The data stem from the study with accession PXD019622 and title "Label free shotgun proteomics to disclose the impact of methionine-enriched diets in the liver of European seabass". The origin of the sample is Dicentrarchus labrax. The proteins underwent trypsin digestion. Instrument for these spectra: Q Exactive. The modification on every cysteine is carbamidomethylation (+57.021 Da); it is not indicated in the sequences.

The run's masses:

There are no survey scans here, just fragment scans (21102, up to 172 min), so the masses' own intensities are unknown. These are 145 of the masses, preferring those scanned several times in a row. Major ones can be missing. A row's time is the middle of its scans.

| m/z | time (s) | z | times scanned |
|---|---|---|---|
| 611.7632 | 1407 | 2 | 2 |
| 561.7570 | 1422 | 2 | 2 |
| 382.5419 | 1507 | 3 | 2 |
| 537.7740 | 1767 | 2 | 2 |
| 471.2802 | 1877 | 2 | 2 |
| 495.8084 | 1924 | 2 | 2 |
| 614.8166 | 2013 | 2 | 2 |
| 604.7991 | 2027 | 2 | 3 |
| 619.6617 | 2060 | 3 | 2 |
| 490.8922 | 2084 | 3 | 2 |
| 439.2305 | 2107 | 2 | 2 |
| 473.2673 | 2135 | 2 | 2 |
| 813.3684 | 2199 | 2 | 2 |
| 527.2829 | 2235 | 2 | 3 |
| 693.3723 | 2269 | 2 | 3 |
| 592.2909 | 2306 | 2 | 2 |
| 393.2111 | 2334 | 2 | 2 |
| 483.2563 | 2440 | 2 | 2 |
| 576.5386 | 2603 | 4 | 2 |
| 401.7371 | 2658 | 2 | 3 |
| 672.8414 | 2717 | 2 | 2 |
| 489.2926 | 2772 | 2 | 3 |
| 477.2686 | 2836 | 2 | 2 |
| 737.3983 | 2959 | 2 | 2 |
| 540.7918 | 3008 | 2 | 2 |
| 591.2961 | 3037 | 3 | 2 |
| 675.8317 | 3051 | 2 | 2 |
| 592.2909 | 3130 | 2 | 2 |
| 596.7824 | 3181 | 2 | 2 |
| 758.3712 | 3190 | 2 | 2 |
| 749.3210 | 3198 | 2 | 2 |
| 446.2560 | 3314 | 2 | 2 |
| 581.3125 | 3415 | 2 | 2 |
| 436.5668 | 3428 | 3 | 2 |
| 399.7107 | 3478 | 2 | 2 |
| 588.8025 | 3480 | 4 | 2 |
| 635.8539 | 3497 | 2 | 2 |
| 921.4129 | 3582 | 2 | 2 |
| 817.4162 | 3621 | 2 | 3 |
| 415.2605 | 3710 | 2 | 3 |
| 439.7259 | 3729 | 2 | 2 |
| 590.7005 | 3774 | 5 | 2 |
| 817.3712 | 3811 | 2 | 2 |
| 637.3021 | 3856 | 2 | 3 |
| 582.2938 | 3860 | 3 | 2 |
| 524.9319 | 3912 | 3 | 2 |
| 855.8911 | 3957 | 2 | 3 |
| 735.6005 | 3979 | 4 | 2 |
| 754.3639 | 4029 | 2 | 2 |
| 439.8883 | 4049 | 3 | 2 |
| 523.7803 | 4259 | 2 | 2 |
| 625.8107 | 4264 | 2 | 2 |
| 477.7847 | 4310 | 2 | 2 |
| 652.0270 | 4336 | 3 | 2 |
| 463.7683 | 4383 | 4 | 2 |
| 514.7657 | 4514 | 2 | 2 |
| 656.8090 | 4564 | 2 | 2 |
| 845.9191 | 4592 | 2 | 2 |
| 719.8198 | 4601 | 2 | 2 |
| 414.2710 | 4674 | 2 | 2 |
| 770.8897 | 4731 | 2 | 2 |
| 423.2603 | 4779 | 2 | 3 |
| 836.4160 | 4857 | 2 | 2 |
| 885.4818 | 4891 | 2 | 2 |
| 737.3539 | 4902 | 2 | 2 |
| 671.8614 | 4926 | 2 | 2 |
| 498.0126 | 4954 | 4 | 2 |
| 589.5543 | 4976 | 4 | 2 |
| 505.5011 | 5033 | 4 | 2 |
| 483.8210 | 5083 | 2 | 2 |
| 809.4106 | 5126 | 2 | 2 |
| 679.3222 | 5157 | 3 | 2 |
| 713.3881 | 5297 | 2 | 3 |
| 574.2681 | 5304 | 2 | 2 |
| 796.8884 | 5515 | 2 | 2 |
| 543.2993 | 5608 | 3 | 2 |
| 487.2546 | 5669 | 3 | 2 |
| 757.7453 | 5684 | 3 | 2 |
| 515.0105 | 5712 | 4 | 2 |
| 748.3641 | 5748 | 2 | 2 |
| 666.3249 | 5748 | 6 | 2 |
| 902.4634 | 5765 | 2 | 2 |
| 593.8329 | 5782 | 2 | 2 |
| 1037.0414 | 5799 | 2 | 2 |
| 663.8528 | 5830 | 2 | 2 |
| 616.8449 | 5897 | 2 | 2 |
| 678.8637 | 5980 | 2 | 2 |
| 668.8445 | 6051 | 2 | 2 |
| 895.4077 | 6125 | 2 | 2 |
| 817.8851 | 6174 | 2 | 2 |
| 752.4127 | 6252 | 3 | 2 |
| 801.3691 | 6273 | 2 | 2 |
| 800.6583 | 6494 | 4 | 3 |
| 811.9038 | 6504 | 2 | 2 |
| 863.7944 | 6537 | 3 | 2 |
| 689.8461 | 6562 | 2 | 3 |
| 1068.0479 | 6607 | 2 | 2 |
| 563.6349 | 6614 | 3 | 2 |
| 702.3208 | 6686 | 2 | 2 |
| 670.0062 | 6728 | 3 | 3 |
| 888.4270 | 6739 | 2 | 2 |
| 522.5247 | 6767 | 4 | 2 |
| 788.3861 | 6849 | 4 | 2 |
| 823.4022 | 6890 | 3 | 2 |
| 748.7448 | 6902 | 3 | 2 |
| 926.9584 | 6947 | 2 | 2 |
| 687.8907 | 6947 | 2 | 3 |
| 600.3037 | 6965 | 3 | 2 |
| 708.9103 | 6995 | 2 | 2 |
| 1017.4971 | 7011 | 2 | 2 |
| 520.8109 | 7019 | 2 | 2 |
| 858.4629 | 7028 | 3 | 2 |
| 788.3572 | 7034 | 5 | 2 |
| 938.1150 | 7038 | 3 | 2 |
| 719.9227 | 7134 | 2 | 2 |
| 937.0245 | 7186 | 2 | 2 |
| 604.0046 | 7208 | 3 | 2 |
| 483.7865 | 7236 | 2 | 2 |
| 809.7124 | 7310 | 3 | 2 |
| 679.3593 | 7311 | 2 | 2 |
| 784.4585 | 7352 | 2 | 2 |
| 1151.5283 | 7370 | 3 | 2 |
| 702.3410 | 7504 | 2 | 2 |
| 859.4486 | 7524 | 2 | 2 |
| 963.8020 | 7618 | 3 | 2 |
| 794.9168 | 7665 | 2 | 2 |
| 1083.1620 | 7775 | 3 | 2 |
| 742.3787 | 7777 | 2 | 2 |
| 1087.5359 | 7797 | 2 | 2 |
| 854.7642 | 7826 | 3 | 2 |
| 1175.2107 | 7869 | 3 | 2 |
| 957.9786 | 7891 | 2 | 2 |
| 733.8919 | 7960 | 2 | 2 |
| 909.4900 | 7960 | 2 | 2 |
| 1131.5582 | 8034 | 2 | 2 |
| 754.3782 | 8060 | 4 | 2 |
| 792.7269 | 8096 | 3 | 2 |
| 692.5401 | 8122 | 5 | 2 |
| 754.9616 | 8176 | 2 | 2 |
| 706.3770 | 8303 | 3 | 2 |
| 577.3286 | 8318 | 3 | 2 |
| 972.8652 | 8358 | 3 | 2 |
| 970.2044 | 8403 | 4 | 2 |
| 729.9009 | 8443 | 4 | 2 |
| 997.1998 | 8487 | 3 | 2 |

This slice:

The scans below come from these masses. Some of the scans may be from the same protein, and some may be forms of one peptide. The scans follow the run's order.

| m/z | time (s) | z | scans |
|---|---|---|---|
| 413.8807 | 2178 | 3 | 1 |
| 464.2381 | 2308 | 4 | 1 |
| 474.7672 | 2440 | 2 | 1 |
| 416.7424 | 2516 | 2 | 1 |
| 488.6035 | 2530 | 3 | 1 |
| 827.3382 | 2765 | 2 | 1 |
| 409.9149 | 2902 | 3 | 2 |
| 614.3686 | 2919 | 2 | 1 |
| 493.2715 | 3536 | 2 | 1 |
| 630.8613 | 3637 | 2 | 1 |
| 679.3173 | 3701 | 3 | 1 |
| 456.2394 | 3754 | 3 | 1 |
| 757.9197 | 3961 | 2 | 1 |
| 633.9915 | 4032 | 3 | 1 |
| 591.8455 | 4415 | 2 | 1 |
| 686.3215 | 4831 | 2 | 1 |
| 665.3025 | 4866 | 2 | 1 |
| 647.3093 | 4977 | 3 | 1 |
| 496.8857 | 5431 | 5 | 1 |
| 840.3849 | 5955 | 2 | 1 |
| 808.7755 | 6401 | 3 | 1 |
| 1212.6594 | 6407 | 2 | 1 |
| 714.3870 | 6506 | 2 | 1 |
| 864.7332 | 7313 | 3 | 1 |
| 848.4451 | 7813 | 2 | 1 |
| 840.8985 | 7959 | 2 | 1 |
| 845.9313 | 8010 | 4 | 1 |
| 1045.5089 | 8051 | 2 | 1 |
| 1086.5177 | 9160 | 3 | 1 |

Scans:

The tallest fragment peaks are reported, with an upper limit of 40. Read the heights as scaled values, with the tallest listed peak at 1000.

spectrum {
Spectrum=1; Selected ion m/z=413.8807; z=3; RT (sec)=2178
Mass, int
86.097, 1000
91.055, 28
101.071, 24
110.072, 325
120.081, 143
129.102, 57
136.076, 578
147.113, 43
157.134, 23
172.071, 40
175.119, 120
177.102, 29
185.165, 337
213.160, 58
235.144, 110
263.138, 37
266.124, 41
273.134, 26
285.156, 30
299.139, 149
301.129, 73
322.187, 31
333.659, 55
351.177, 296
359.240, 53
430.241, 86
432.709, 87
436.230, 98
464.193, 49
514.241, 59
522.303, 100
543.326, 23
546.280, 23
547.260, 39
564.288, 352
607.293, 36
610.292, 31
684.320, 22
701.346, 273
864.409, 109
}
Identified fragments:
  175.119 y1
  322.187 y2
  436.230 y3
  564.288 y4
  701.346 y5
  351.177 y5²⁺
  864.409 y6
  432.709 y6²⁺
  514.241 y7²⁺
  213.160 b2
  546.280 y4-H2O
  547.260 y4-NH3
  684.320 y5-NH3
  185.165 a2
  235.144 internal VY-CO
  263.138 internal VY
  266.124 internal HQ
  273.134 internal YH-CO
  301.129 internal YH
  464.193 internal YYH
  86.097 immonium L/I
  101.071 immonium Q
  110.072 immonium H
  120.081 immonium F
  136.076 immonium Y
What it could be:
1. LVYYHQNFR [99%]
Probable second peptide in the scan: GGGHVAQIYAIR [z=3] - b3 172.071, y3 359.240, y4 522.303, b7 607.293

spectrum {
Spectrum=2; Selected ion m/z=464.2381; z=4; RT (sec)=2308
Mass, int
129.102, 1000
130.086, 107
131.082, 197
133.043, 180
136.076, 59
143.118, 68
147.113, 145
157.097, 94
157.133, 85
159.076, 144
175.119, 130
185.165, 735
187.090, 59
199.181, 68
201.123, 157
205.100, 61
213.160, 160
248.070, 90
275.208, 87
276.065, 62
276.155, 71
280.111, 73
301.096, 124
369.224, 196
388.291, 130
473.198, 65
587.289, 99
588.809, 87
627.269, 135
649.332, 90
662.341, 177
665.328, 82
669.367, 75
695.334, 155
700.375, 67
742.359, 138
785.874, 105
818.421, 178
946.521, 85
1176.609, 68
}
Identified fragments:
  147.113 y1
  275.208 y2
  388.291 y3
  818.421 y7
  946.521 y8
  1176.609 y10
  588.809 y10²⁺
  662.341 y11²⁺
  742.359 y12²⁺
  785.874 y13²⁺
  213.160 b2
  129.102 y1-H2O
  130.086 y1-NH3
  185.165 a2
  133.043 immonium C(cam)
What it could be:
1. VIASCFTEKGEEDLKK [99%]

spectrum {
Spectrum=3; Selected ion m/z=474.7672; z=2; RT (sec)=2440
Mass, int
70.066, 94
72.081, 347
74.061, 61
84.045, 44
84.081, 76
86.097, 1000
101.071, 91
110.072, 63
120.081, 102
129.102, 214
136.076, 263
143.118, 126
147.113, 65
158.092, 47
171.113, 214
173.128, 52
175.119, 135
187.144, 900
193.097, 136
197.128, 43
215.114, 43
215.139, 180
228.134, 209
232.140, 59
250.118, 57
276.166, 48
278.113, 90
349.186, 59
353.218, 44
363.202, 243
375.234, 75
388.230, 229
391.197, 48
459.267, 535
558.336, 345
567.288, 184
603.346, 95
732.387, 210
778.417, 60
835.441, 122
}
Identified fragments:
  175.119 y1
  232.140 y2
  388.230 y4
  459.267 y5
  558.336 y6
  778.417 y8
  835.441 y9
  171.113 b2
  228.134 b3
  391.197 b4
  158.092 y1-NH3
  215.114 y2-NH3
  143.118 a2
  363.202 a4
  278.113 internal GGY
  72.081 immonium V
  86.097 immonium L/I
  136.076 immonium Y
What it could be:
1. LGGYVAGVGR [99%]

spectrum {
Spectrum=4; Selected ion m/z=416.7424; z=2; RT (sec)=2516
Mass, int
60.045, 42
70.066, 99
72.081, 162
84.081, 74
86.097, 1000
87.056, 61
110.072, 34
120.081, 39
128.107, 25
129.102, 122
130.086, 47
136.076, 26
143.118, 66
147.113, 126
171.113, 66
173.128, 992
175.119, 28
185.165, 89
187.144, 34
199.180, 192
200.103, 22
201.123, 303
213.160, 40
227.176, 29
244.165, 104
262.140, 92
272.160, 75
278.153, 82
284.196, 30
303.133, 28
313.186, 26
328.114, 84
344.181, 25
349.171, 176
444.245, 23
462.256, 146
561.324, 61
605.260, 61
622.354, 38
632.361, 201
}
Identified fragments:
  147.113 y1
  262.140 y2
  349.171 y3
  462.256 y4
  561.324 y5
  632.361 y6
  201.123 b2
  272.160 b3
  129.102 y1-H2O
  130.086 y1-NH3
  444.245 y4-H2O
  60.045 a1
  173.128 a2
  244.165 a3
  143.118 internal AV-CO
  171.113 internal AV
  185.165 internal VL-CO
  213.160 internal VL
  284.196 internal LAV
  72.081 immonium V
  84.081 immonium K-NH3
  86.097 immonium L/I
What it could be:
1. SLAVLSDK [99%]

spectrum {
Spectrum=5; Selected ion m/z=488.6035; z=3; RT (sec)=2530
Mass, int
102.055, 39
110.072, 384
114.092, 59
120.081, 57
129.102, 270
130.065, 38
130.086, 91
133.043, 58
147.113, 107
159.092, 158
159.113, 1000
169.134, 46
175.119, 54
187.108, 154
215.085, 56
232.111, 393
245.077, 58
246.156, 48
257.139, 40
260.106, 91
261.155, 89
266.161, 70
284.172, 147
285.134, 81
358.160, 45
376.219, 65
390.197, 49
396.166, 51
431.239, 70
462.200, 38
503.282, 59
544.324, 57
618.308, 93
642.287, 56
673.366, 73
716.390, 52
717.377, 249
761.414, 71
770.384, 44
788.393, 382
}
Identified fragments:
  147.113 y1
  761.414 y8
  129.102 y1-H2O
  130.086 y1-NH3
  187.108 y2-NH3
What it could be:
1. RKM(+15.99)SALINAASTGK [60%]

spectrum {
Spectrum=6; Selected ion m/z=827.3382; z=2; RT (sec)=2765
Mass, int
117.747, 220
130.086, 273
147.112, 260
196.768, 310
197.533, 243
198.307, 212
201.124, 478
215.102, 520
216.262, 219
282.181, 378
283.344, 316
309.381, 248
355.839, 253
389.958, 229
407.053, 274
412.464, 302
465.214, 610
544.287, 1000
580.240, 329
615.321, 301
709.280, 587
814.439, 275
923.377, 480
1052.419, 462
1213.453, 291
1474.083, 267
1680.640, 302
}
Identified fragments:
  147.112 y1
  465.214 y4
  580.240 y5
  709.280 y6
  923.377 y8
  1052.419 y9
  215.102 b2
  130.086 y1-NH3
What it could be:
1. VDINCEDVEDGTCK [99%]

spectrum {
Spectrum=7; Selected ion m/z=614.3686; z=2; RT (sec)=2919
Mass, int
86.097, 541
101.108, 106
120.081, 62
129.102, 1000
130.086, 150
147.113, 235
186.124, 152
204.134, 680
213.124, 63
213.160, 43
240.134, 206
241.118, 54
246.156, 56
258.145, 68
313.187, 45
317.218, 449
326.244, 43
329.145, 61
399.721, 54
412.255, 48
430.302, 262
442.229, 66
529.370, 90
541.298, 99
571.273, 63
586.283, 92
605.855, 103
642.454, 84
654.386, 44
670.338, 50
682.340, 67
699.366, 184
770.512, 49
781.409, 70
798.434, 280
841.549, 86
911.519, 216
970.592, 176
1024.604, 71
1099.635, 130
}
Identified fragments:
  147.113 y1
  204.134 y2
  317.218 y3
  430.302 y4
  529.370 y5
  642.454 y6
  770.512 y7
  841.549 y8
  970.592 y9
  1099.635 y10
  258.145 b2
  586.283 b5
  699.366 b6
  798.434 b7
  399.721 b7²⁺
  911.519 b8
  1024.604 b9
  129.102 y1-H2O
  130.086 y1-NH3
  186.124 y2-H2O
  240.134 b2-H2O
  241.118 b2-NH3
  682.340 b6-NH3
  781.409 b7-NH3
  101.108 a1
  605.855 precursor-NH3²⁺
  213.160 internal LV
  313.187 internal AQL
  326.244 internal LVI
  329.145 internal EAQ
  412.255 internal AQLV
  442.229 internal EAQL
  86.097 immonium L/I
What it could be:
1. KEEAQLVILGK [99%]

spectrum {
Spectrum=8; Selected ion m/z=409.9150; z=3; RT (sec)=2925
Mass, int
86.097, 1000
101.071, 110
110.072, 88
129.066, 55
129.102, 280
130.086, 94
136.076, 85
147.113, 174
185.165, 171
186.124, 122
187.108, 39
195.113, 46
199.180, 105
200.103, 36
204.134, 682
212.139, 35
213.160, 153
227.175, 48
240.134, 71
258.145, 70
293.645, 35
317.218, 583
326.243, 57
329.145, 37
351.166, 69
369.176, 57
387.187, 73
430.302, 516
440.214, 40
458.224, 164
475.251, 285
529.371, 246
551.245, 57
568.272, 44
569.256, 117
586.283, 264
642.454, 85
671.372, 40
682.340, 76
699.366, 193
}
Same neutral mass as scan 7, at another charge and at about the same time. Shared peaks include that scan's b5, b6, y1, y2, y3, y4, y5 and y6.
Identified fragments:
  147.113 y1
  204.134 y2
  317.218 y3
  430.302 y4
  529.371 y5
  642.454 y6
  258.145 b2
  387.187 b3
  458.224 b4
  586.283 b5
  293.645 b5²⁺
  699.366 b6
  129.102 y1-H2O
  130.086 y1-NH3
  186.124 y2-H2O
  187.108 y2-NH3
  240.134 b2-H2O
  369.176 b3-H2O
  440.214 b4-H2O
  568.272 b5-H2O
  569.256 b5-NH3
  682.340 b6-NH3
  671.372 a6
  185.165 internal LV-CO
  199.180 internal IL-CO
  200.103 internal AQ
  213.160 internal LV
  227.175 internal IL
  326.243 internal LVI
  329.145 internal EAQ
  86.097 immonium L/I
  101.071 immonium Q
What it could be:
1. KEEAQLVILGK [99%]

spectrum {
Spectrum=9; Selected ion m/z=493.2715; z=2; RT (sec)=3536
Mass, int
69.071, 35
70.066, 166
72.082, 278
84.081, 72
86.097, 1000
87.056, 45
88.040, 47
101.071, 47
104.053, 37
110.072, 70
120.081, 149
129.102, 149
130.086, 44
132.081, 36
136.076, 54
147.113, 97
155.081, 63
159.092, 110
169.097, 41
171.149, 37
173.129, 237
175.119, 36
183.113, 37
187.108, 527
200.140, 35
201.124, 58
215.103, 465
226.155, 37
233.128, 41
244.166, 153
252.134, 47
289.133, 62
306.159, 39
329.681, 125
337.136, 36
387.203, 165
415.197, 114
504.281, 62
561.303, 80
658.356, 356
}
Identified fragments:
  147.113 y1
  244.166 y2
  504.281 y4
  561.303 y5
  658.356 y6
  329.681 y6²⁺
  215.103 b2
  129.102 y1-H2O
  130.086 y1-NH3
  226.155 y2-H2O
  88.040 a1
  187.108 a2
  155.081 internal PG
  252.134 internal PGP
  415.197 internal PGPY
  70.066 immonium P
  72.082 immonium V
  84.081 immonium K-NH3
  86.097 immonium L/I
  136.076 immonium Y
What it could be:
1. DVIPGPYPK [99%]

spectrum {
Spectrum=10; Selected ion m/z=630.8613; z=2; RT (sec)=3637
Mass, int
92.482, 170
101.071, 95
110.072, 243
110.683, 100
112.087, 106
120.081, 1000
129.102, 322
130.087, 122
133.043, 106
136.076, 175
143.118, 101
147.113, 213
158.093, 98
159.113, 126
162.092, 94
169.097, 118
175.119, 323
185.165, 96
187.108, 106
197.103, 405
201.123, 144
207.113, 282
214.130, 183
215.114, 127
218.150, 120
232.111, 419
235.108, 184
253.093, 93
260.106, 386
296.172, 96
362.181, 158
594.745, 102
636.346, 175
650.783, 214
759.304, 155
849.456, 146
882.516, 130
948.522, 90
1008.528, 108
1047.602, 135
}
Identified fragments:
  175.119 y1
  636.346 y6
  849.456 y8
  948.522 y9
  1047.602 y10
  214.130 b2
  882.516 b9
  158.093 y1-NH3
  215.114 y2-NH3
  362.181 y3-NH3
  197.103 b2-NH3
  296.172 b3-NH3
  159.113 internal SV-CO
  169.097 internal SV-H2O
  187.108 internal SV
  112.087 immonium R-NH3
  120.081 immonium F
What it could be:
1. GRVVNVASVFGR [99%]

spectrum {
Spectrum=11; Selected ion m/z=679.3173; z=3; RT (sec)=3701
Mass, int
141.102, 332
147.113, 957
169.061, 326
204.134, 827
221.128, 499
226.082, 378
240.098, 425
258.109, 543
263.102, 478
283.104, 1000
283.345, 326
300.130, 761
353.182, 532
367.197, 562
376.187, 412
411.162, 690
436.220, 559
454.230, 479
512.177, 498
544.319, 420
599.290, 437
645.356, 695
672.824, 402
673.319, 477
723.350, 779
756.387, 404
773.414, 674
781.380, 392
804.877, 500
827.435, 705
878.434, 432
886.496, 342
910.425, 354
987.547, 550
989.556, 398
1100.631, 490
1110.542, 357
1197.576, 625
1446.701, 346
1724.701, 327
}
Identified fragments:
  147.113 y1
  204.134 y2
  367.197 y3
  781.380 y6
  910.425 y7
  1110.542 y9
  1197.576 y10
  599.290 y10²⁺
  672.824 y11²⁺
  723.350 y12²⁺
  804.877 y13²⁺
  300.130 b3
  169.061 b2-NH3
  283.104 b3-NH3
  411.162 b4-NH3
  673.319 precursor-H2O³⁺
What it could be:
1. QGNQYTFSSIEREEYGK [99%]

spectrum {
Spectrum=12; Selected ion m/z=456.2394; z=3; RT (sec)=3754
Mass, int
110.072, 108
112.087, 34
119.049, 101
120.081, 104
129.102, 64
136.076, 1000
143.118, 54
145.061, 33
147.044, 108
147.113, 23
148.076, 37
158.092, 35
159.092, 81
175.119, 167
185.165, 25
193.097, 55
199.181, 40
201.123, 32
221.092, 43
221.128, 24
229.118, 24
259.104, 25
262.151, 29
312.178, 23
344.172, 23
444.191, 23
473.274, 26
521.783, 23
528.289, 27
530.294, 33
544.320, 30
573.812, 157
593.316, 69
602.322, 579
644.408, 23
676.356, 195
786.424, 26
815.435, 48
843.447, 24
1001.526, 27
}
Identified fragments:
  175.119 y1
  676.356 y5
  473.274 y7²⁺
  530.294 y8²⁺
  573.812 y9²⁺
  602.322 y10²⁺
  221.092 b2
  158.092 y1-NH3
  344.172 y2-NH3
  815.435 y6-NH3
  521.783 y8-NH3²⁺
  593.316 y10-H2O²⁺
  193.097 a2
  145.061 internal GS
  259.104 internal GSN
  112.087 immonium R-NH3
  120.081 immonium F
  136.076 immonium Y
  159.092 immonium W
What it could be:
1. YGSNIRPAFWR [99%]

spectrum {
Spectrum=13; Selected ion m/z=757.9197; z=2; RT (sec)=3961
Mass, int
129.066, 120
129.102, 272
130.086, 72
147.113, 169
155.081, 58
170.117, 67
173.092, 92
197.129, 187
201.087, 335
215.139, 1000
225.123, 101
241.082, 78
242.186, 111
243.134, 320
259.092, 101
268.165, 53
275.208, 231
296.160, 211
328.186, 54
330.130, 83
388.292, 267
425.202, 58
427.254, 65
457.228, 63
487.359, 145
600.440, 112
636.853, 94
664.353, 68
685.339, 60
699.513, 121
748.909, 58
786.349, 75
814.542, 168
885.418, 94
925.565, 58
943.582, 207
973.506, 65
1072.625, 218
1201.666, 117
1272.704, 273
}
Identified fragments: -
What it could be: no confident match

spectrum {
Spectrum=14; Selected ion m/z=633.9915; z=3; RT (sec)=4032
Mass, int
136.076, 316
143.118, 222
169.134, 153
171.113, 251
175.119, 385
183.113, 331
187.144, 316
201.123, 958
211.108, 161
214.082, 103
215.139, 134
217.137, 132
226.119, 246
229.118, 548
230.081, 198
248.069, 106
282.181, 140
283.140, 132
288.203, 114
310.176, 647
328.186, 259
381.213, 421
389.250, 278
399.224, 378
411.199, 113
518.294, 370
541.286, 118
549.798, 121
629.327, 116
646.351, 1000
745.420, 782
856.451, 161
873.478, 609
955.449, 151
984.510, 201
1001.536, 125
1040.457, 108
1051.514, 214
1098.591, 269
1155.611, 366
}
Identified fragments:
  175.119 y1
  288.203 y2
  389.250 y3
  518.294 y4
  646.351 y5
  745.420 y6
  873.478 y7
  1001.536 y8
  1098.591 y9
  549.798 y9²⁺
  1155.611 y10
  229.118 b2
  328.186 b3
  399.224 b4
  629.327 y5-NH3
  856.451 y7-NH3
  984.510 y8-NH3
  541.286 y9-NH3²⁺
  211.108 b2-H2O
  310.176 b3-H2O
  381.213 b4-H2O
  201.123 a2
  143.118 internal VA-CO
  171.113 internal VA
  187.144 internal TI-CO
  215.139 internal TI
  226.119 internal PQ
  248.069 internal SC
  283.140 internal GPQ
  411.199 internal GPQQ
What it could be:
1. EVVAVSCGPQQVQETIR [99%]

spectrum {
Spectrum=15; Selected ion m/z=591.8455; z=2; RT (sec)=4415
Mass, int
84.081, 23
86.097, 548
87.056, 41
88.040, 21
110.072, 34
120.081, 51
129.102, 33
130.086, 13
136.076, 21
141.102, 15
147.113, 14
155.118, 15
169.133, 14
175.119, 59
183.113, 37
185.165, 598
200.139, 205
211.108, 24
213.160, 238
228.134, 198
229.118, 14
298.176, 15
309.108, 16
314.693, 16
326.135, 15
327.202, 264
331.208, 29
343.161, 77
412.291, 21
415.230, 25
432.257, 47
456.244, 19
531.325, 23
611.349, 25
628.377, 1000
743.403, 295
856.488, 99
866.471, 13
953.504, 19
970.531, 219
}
Identified fragments:
  175.119 y1
  331.208 y3
  432.257 y4
  531.325 y5
  628.377 y6
  314.693 y6²⁺
  743.403 y7
  856.488 y8
  970.531 y9
  213.160 b2
  327.202 b3
  415.230 y4-NH3
  611.349 y6-NH3
  953.504 y9-NH3
  185.165 a2
  200.139 internal IN-CO
  228.134 internal IN
  229.118 internal ID
  298.176 internal PVT
  343.161 internal NID
  456.244 internal INID
  86.097 immonium L/I
  87.056 immonium N
  88.040 immonium D
What it could be:
1. VINIDPVTGVR [99%]

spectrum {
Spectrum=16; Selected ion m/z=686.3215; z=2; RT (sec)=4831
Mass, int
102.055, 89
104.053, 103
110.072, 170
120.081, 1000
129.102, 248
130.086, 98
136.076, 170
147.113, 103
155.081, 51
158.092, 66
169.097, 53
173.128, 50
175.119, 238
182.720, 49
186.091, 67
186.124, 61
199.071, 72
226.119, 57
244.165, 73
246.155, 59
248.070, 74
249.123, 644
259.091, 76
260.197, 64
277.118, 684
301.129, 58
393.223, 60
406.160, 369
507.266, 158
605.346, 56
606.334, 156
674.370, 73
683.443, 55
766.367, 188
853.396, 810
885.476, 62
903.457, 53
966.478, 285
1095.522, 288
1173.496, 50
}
Identified fragments:
  175.119 y1
  246.155 y2
  393.223 y3
  507.266 y4
  606.334 y5
  766.367 y6
  853.396 y7
  966.478 y8
  1095.522 y9
  277.118 b2
  406.160 b3
  158.092 y1-NH3
  249.123 a2
  248.070 internal SC
  259.091 internal EE
  102.055 immonium E
  120.081 immonium F
What it could be:
1. FEEISCVNFAR [99%]

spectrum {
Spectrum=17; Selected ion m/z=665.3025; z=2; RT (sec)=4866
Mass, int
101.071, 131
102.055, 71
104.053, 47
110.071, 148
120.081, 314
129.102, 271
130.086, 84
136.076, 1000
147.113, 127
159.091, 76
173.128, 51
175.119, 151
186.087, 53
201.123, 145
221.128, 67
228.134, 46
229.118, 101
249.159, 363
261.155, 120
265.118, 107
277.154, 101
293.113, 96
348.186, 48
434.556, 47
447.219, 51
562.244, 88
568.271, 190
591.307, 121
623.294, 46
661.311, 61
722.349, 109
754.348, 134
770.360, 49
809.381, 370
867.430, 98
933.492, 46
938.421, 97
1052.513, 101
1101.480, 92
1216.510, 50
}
Identified fragments:
  175.119 y1
  591.307 y5
  722.349 y6
  809.381 y7
  938.421 y8
  1101.480 y9
  1216.510 y10
  229.118 b2
  201.123 a2
  265.118 internal YE-CO
  293.113 internal YE
  102.055 immonium E
  104.053 immonium M
  136.076 immonium Y
What it could be:
1. LDYESMSESLR [99%]

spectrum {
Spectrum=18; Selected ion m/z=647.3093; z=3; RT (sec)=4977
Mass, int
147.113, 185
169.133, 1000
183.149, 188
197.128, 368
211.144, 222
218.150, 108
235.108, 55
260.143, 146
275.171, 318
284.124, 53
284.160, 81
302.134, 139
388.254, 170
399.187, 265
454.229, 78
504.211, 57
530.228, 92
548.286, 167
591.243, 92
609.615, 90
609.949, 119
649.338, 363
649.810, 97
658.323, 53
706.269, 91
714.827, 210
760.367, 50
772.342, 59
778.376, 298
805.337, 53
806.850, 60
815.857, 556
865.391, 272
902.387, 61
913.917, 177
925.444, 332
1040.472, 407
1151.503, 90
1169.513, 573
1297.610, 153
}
Identified fragments:
  147.113 y1
  218.150 y2
  275.171 y3
  388.254 y4
  548.286 y5
  649.338 y6
  778.376 y7
  925.444 y8
  1040.472 y9
  1169.513 y10
  1297.610 y11
  714.827 y12²⁺
  772.342 y13²⁺
  815.857 y14²⁺
  865.391 y15²⁺
  913.917 y16²⁺
  609.615 y16³⁺
  211.144 b2
  760.367 y7-H2O
  1151.503 y10-H2O
  806.850 y14-H2O²⁺
  183.149 a2
  169.133 internal PV-CO
  197.128 internal PV
  260.143 internal MK
  284.124 internal VSD-H2O
  284.160 internal PVS
  302.134 internal VSD
  399.187 internal PVSD
  504.211 internal DMKE
  530.228 internal PVSDM
  658.323 internal PVSDMK
  609.949 y16³⁺ iso1
What it could be:
1. IPVSDMKEDFETCLGAK [99%]

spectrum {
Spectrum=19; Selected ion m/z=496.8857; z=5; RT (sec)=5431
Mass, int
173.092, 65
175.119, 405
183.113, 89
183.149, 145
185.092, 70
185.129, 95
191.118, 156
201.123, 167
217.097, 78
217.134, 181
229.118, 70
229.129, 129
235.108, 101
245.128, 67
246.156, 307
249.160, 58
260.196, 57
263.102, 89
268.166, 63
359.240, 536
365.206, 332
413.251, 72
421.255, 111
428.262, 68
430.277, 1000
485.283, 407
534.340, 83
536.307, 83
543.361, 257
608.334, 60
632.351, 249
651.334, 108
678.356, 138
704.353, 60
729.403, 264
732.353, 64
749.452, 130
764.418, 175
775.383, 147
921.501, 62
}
Identified fragments:
  175.119 y1
  246.156 y2
  359.240 y3
  430.277 y4
  543.361 y5
  421.255 b4
  534.340 b5
  229.129 y2-NH3
  413.251 y4-NH3
  173.092 internal TA
  183.113 internal IS-H2O
  185.129 internal LA
  201.123 internal IS
  268.166 internal PLG
What it could be:
1. LGIHISLSHEKEPLGTAGPLALAR [90%]

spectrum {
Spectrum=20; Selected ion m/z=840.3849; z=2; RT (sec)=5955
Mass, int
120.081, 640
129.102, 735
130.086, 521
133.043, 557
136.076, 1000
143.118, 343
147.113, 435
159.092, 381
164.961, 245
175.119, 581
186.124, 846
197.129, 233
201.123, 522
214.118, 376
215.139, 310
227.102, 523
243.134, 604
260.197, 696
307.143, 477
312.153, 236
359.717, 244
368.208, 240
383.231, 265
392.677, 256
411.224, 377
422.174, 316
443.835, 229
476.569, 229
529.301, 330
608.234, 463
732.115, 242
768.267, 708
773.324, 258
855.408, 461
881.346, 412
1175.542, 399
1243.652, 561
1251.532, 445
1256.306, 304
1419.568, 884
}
Identified fragments:
  147.113 y1
  307.143 y2
  422.174 y3
  608.234 y5
  768.267 y6
  881.346 y7
  1251.532 y10
  243.134 b2
  129.102 y1-H2O
  130.086 y1-NH3
  312.153 b3-H2O
  411.224 b4-H2O
  215.139 a2
  133.043 immonium C(cam)
What it could be:
1. LESVLQELCGEDCK [99%]

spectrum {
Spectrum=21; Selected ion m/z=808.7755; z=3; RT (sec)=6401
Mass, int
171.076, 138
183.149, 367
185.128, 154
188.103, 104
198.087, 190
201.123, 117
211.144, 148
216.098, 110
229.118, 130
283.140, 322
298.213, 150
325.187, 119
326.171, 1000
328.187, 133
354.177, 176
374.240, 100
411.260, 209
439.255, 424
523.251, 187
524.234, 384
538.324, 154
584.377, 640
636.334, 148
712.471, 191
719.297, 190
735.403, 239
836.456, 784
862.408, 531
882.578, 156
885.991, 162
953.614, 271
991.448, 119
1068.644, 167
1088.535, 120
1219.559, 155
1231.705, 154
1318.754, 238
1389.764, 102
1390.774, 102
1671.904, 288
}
Identified fragments:
  374.240 y3
  584.377 y5
  712.471 y6
  882.578 y8
  953.614 y9
  1068.644 y10
  1231.705 y11
  1389.764 y13
  1671.904 y16
  836.456 y16²⁺
  885.991 y17²⁺
  216.098 b2
  198.087 b2-H2O
  523.251 b5-H2O
  524.234 b5-NH3
  636.334 b6-H2O
  735.403 b7-H2O
  188.103 a2
  183.149 internal PI-CO
  201.123 internal ID-CO
  211.144 internal PI
  229.118 internal ID
  283.140 internal PGQ
  325.187 internal PLN
  326.171 internal PID
  328.187 internal DIV
  354.177 internal PGQA
  439.255 internal PIDI
  538.324 internal PIDIV
  1390.774 y13 iso1
What it could be:
1. QSPIDIVPGQASYDAGLKPLNLK [99%]

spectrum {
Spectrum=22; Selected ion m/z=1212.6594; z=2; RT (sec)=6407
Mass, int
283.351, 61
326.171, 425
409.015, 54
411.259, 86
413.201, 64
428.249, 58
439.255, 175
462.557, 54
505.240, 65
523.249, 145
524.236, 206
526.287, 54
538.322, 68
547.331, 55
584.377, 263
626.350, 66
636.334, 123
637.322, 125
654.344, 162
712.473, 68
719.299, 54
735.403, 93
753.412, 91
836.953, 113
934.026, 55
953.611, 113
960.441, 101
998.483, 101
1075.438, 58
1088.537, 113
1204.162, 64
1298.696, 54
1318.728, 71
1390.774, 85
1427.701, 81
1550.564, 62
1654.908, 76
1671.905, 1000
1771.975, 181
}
The same neutral mass as scan 21, at another charge and at about the same time. Shared peaks include that scan's y5, y6, y9 and y16.
Identified fragments:
  584.377 y5
  712.473 y6
  953.611 y9
  1318.728 y12
  1671.905 y16
  654.344 b6
  753.412 b7
  934.026 y18-NH3²⁺
  523.249 b5-H2O
  524.236 b5-NH3
  636.334 b6-H2O
  637.322 b6-NH3
  735.403 b7-H2O
  626.350 a6
  326.171 internal PID
  413.201 internal SPID
  439.255 internal PIDI
  538.322 internal PIDIV
What it could be:
1. QSPIDIVPGQASYDAGLKPLNLK [90%]

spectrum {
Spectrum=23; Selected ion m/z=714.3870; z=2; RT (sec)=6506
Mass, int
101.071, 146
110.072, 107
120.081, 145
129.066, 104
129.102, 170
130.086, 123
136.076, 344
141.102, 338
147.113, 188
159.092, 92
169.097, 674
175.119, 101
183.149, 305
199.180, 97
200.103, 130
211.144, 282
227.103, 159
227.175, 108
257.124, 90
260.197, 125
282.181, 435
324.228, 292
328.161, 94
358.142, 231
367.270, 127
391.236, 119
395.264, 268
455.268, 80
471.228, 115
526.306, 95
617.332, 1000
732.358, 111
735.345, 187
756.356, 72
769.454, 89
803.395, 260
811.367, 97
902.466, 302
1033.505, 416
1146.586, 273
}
Identified fragments:
  147.113 y1
  260.197 y2
  391.236 y3
  617.332 y5
  732.358 y6
  803.395 y7
  902.466 y8
  1033.505 y9
  1146.586 y10
  169.097 b2
  282.181 b3
  395.264 b4
  526.306 b5
  129.102 y1-H2O
  130.086 y1-NH3
  141.102 a2
  367.270 a4
  183.149 internal PI-CO
  199.180 internal IL-CO
  211.144 internal PI
  227.103 internal PE
  227.175 internal IL
  324.228 internal PIL
  358.142 internal PEM
  455.268 internal PILM
  471.228 internal PEMI
What it could be:
1. APILMVADPEMIK [99%]

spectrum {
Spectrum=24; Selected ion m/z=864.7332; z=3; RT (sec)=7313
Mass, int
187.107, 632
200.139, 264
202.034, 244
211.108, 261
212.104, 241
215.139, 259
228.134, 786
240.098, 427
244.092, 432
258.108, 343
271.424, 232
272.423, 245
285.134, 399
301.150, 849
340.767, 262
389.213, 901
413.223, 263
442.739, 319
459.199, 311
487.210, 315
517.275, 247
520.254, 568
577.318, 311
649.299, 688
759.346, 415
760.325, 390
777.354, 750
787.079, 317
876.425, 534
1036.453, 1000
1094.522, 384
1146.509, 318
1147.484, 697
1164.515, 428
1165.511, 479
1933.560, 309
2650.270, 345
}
Identified fragments:
  389.213 y4
  520.254 y5
  649.299 y6
  777.354 y7
  876.425 y8
  1036.453 y9
  1164.515 y10
  187.107 b2
  301.150 b3
  200.139 y2-H2O
  759.346 y7-H2O
  760.325 y7-NH3
  1147.484 y10-NH3
  228.134 internal NL
  240.098 internal QE-H2O
  244.092 internal DQ
  258.108 internal QE
  1165.511 y10 iso1
What it could be:
1. SVNLDQWTQEQVQCVQEMGNAK [90%]

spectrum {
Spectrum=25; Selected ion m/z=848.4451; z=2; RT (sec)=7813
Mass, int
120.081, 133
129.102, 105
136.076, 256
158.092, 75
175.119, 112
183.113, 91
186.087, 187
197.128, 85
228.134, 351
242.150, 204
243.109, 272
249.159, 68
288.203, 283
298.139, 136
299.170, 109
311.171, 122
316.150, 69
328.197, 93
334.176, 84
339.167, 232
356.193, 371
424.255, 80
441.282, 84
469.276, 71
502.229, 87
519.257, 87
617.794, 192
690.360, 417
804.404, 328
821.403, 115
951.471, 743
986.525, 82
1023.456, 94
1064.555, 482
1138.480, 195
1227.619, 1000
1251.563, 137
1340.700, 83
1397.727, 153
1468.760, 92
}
Identified fragments:
  175.119 y1
  690.360 y6
  804.404 y7
  951.471 y8
  1064.555 y9
  1227.619 y10
  1340.700 y11
  1397.727 y12
  1468.760 y13
  228.134 b2
  299.170 b3
  356.193 b4
  469.276 b5
  158.092 y1-NH3
  339.167 b4-NH3
  328.197 a4
  441.282 a5
  186.087 internal NA
  242.150 internal AGI
  243.109 internal NAG
  334.176 internal GIY
  120.081 immonium F
  136.076 immonium Y
What it could be:
1. INAGIYIFNPSMLSR [99%]

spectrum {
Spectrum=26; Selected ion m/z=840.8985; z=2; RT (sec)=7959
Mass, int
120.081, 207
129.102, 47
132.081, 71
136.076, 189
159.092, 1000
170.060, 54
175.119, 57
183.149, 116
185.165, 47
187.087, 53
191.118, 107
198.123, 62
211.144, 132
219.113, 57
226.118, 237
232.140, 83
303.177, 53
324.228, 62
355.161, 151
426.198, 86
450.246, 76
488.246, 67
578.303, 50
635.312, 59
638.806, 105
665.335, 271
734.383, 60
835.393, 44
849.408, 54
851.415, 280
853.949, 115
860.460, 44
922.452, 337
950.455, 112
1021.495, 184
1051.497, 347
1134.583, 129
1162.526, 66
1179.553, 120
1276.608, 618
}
Identified fragments:
  175.119 y1
  232.140 y2
  303.177 y3
  450.246 y4
  578.303 y5
  665.335 y6
  851.415 y7
  922.452 y8
  1051.497 y9
  1179.553 y10
  1276.608 y11
  638.806 y11²⁺
  219.113 b2
  1162.526 y10-NH3
  191.118 a2
  198.123 internal PQ-CO
  226.118 internal PQ
  355.161 internal PQE
  426.198 internal PQEA
  120.081 immonium F
  159.092 immonium W
What it could be:
1. AFWPQEAWSQFAGR [99%]

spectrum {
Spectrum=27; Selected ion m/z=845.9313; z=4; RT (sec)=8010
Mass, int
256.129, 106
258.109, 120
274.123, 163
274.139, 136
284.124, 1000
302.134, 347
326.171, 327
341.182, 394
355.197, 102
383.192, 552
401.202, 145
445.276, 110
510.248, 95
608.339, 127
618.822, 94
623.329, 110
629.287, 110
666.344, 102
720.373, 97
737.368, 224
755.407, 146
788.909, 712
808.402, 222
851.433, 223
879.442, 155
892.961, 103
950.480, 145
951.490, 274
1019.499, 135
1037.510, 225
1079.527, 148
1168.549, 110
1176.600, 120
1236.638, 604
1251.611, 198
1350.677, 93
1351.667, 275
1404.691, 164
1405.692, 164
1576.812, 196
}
Identified fragments:
  445.276 y4
  608.339 y5
  755.407 y6
  1236.638 y10
  618.822 y10²⁺
  1351.667 y11
  1576.812 y13
  788.909 y13²⁺
  302.134 b3
  401.202 b4
  629.287 b6
  1251.611 b11
  1350.677 b12
  284.124 b3-H2O
  383.192 b4-H2O
  274.139 a3
  326.171 internal VEP
  341.182 internal DPK
  510.248 internal PFQH
  623.329 internal PFQHL
  666.344 internal PLDPKD
What it could be:
1. (+42.01)-SATVNNPFQHLVEPLDPKDPQQQFYNLAK [90%]

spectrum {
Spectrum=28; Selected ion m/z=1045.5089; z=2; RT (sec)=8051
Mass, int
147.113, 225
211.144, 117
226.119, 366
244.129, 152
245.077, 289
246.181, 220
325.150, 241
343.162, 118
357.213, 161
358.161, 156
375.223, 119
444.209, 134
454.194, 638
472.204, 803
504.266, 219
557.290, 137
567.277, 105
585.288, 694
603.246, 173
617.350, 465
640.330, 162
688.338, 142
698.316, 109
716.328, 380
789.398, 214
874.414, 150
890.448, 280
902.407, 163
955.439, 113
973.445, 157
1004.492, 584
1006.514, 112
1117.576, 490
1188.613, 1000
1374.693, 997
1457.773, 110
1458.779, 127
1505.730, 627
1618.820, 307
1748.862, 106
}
Identified fragments:
  147.113 y1
  246.181 y2
  375.223 y3
  504.266 y4
  617.350 y5
  789.398 y7
  890.448 y8
  1004.492 y9
  1117.576 y10
  1188.613 y11
  1374.693 y12
  1505.730 y13
  1618.820 y14
  343.162 b3
  472.204 b4
  585.288 b5
  716.328 b6
  902.407 b7
  973.445 b8
  357.213 y3-H2O
  325.150 b3-H2O
  454.194 b4-H2O
  567.277 b5-H2O
  698.316 b6-H2O
  955.439 b8-H2O
  444.209 a4
  557.290 a5
  688.338 a6
  874.414 a7
  244.129 internal DK
  358.161 internal DLE
What it could be:
1. (+42.01)-GDKELMWALNTGDLEEVK [99%]

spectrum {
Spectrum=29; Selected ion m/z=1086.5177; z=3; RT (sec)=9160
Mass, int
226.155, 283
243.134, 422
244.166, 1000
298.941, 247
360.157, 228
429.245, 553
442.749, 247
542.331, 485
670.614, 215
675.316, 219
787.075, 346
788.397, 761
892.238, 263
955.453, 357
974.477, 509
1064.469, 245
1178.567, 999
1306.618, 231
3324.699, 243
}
Identified fragments:
  244.166 y2
  429.245 y4
  542.331 y5
  974.477 y8
  1178.567 y10
  1306.618 y11
  243.134 b2
  788.397 b7
  226.155 y2-H2O
  360.157 internal MDI
What it could be:
1. EIFPVMAEEGQLYAMELQGFWMDIGQPK [90%]

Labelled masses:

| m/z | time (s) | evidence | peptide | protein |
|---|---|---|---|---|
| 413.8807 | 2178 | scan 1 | LVYYHQNFR | ndufb10 |
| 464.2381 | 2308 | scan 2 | VIASCFTEKGEEDLKK | Retinol dehydrogenase 3 (A0A8C4HDH0) |
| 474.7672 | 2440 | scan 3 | LGGYVAGVGR | rgn |
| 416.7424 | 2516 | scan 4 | SLAVLSDK | Retinol dehydrogenase 3 (A0A8C4HDH0) |
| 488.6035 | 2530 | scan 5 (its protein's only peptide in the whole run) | RKM(+15.99)SALINAASTGK (uncertain) | ccdc191, if the peptide is right (rests on one peptide) |
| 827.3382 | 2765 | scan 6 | VDINCEDVEDGTCK | Filamin C, gamma b (actin binding protein 280) (A0A8C4HEM5) |
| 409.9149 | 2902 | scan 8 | KEEAQLVILGK | Electron transfer flavoprotein subunit beta (A0A8C4DI77) |
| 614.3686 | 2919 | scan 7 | KEEAQLVILGK | Electron transfer flavoprotein subunit beta (A0A8C4DI77) |
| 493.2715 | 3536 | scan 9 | DVIPGPYPK | NADH dehydrogenase [ubiquinone] 1 beta subcomplex subunit 8, mitochondrial (A0A8P4FUX1) |
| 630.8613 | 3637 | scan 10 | GRVVNVASVFGR | Retinol dehydrogenase 3 (A0A8C4HDH0) |
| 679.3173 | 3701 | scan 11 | QGNQYTFSSIEREEYGK | ssrp1a |
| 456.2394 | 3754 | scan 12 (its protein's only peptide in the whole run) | YGSNIRPAFWR | tm6sf2a (rests on one peptide) |
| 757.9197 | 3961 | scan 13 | unknown | - |
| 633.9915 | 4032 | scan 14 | EVVAVSCGPQQVQETIR | Electron transfer flavoprotein subunit beta (A0A8C4DI77) |
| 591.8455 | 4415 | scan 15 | VINIDPVTGVR | rgn |
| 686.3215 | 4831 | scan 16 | FEEISCVNFAR | ssrp1a |
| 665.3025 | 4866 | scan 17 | LDYESMSESLR | fdft1 |
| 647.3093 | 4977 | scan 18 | IPVSDMKEDFETCLGAK | Cytoplasmic aconitate hydratase (A0A8C4E7S4) |
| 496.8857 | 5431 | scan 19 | LGIHISLSHEKEPLGTAGPLALAR | gmppb |
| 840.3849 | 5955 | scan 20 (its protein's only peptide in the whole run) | LESVLQELCGEDCK | si:ch211-286o17.1 (rests on one peptide) |
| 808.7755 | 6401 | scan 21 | QSPIDIVPGQASYDAGLKPLNLK | Carbonic anhydrase (A0A8C4HQX5) |
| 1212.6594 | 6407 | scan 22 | QSPIDIVPGQASYDAGLKPLNLK | Carbonic anhydrase (A0A8C4HQX5) |
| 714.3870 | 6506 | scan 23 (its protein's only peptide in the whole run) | APILMVADPEMIK | unspecific monooxygenase (A0A8C4EJG5) (rests on one peptide) |
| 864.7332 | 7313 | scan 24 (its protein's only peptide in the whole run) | SVNLDQWTQEQVQCVQEMGNAK | smap2 (rests on one peptide) |
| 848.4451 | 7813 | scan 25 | INAGIYIFNPSMLSR | gmppb |
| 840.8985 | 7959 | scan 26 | AFWPQEAWSQFAGR | fdft1 |
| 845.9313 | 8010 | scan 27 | (+42.01)-SATVNNPFQHLVEPLDPKDPQQQFYNLAK | Cytoplasmic aconitate hydratase (A0A8C4E7S4) |
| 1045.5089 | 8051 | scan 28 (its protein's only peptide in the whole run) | (+42.01)-GDKELMWALNTGDLEEVK | mtpn (rests on one peptide) |
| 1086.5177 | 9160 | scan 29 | EIFPVMAEEGQLYAMELQGFWMDIGQPK | gmppb |

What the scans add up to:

- Scans 2, 4 and 10: 3 peptides of Retinol dehydrogenase 3 (LOC127378845, A0A8C4HDH0). These scans cover residues 56-71, 157-168 and 246-253 of its 319 residues.
- Scans 3 and 15: 2 peptides of Regucalcin (rgn, A0A8P4GAU6). These scans cover residues 67-76 and 197-207 of its 272 residues.
- Scans 7, 8 and 14: 2 peptides of Electron transfer flavoprotein subunit beta (A0A8C4DI77). These scans cover residues 84-100 and 138-148 of its 279 residues.
- Scans 11 and 16: 2 peptides of FACT complex subunit SSRP1 (ssrp1a, A0A8P4KRG3). These scans cover residues 372-382 and 398-414 of its 706 residues.
- Scans 17 and 26: 2 peptides of Squalene synthase (fdft1, A0A8C4F7X0). These scans cover residues 31-41 and 229-242 of its 422 residues.
- Scans 18 and 27: 2 peptides of Cytoplasmic aconitate hydratase (A0A8C4E7S4). These scans cover residues 2-30 and 396-412 of its 906 residues.
- Scans 19, 25 and 29: 3 peptides of mannose-1-phosphate guanylyltransferase (gmppb, A0A8C4GGE3). These scans cover residues 73-96, 173-187 and 198-225 of its 362 residues.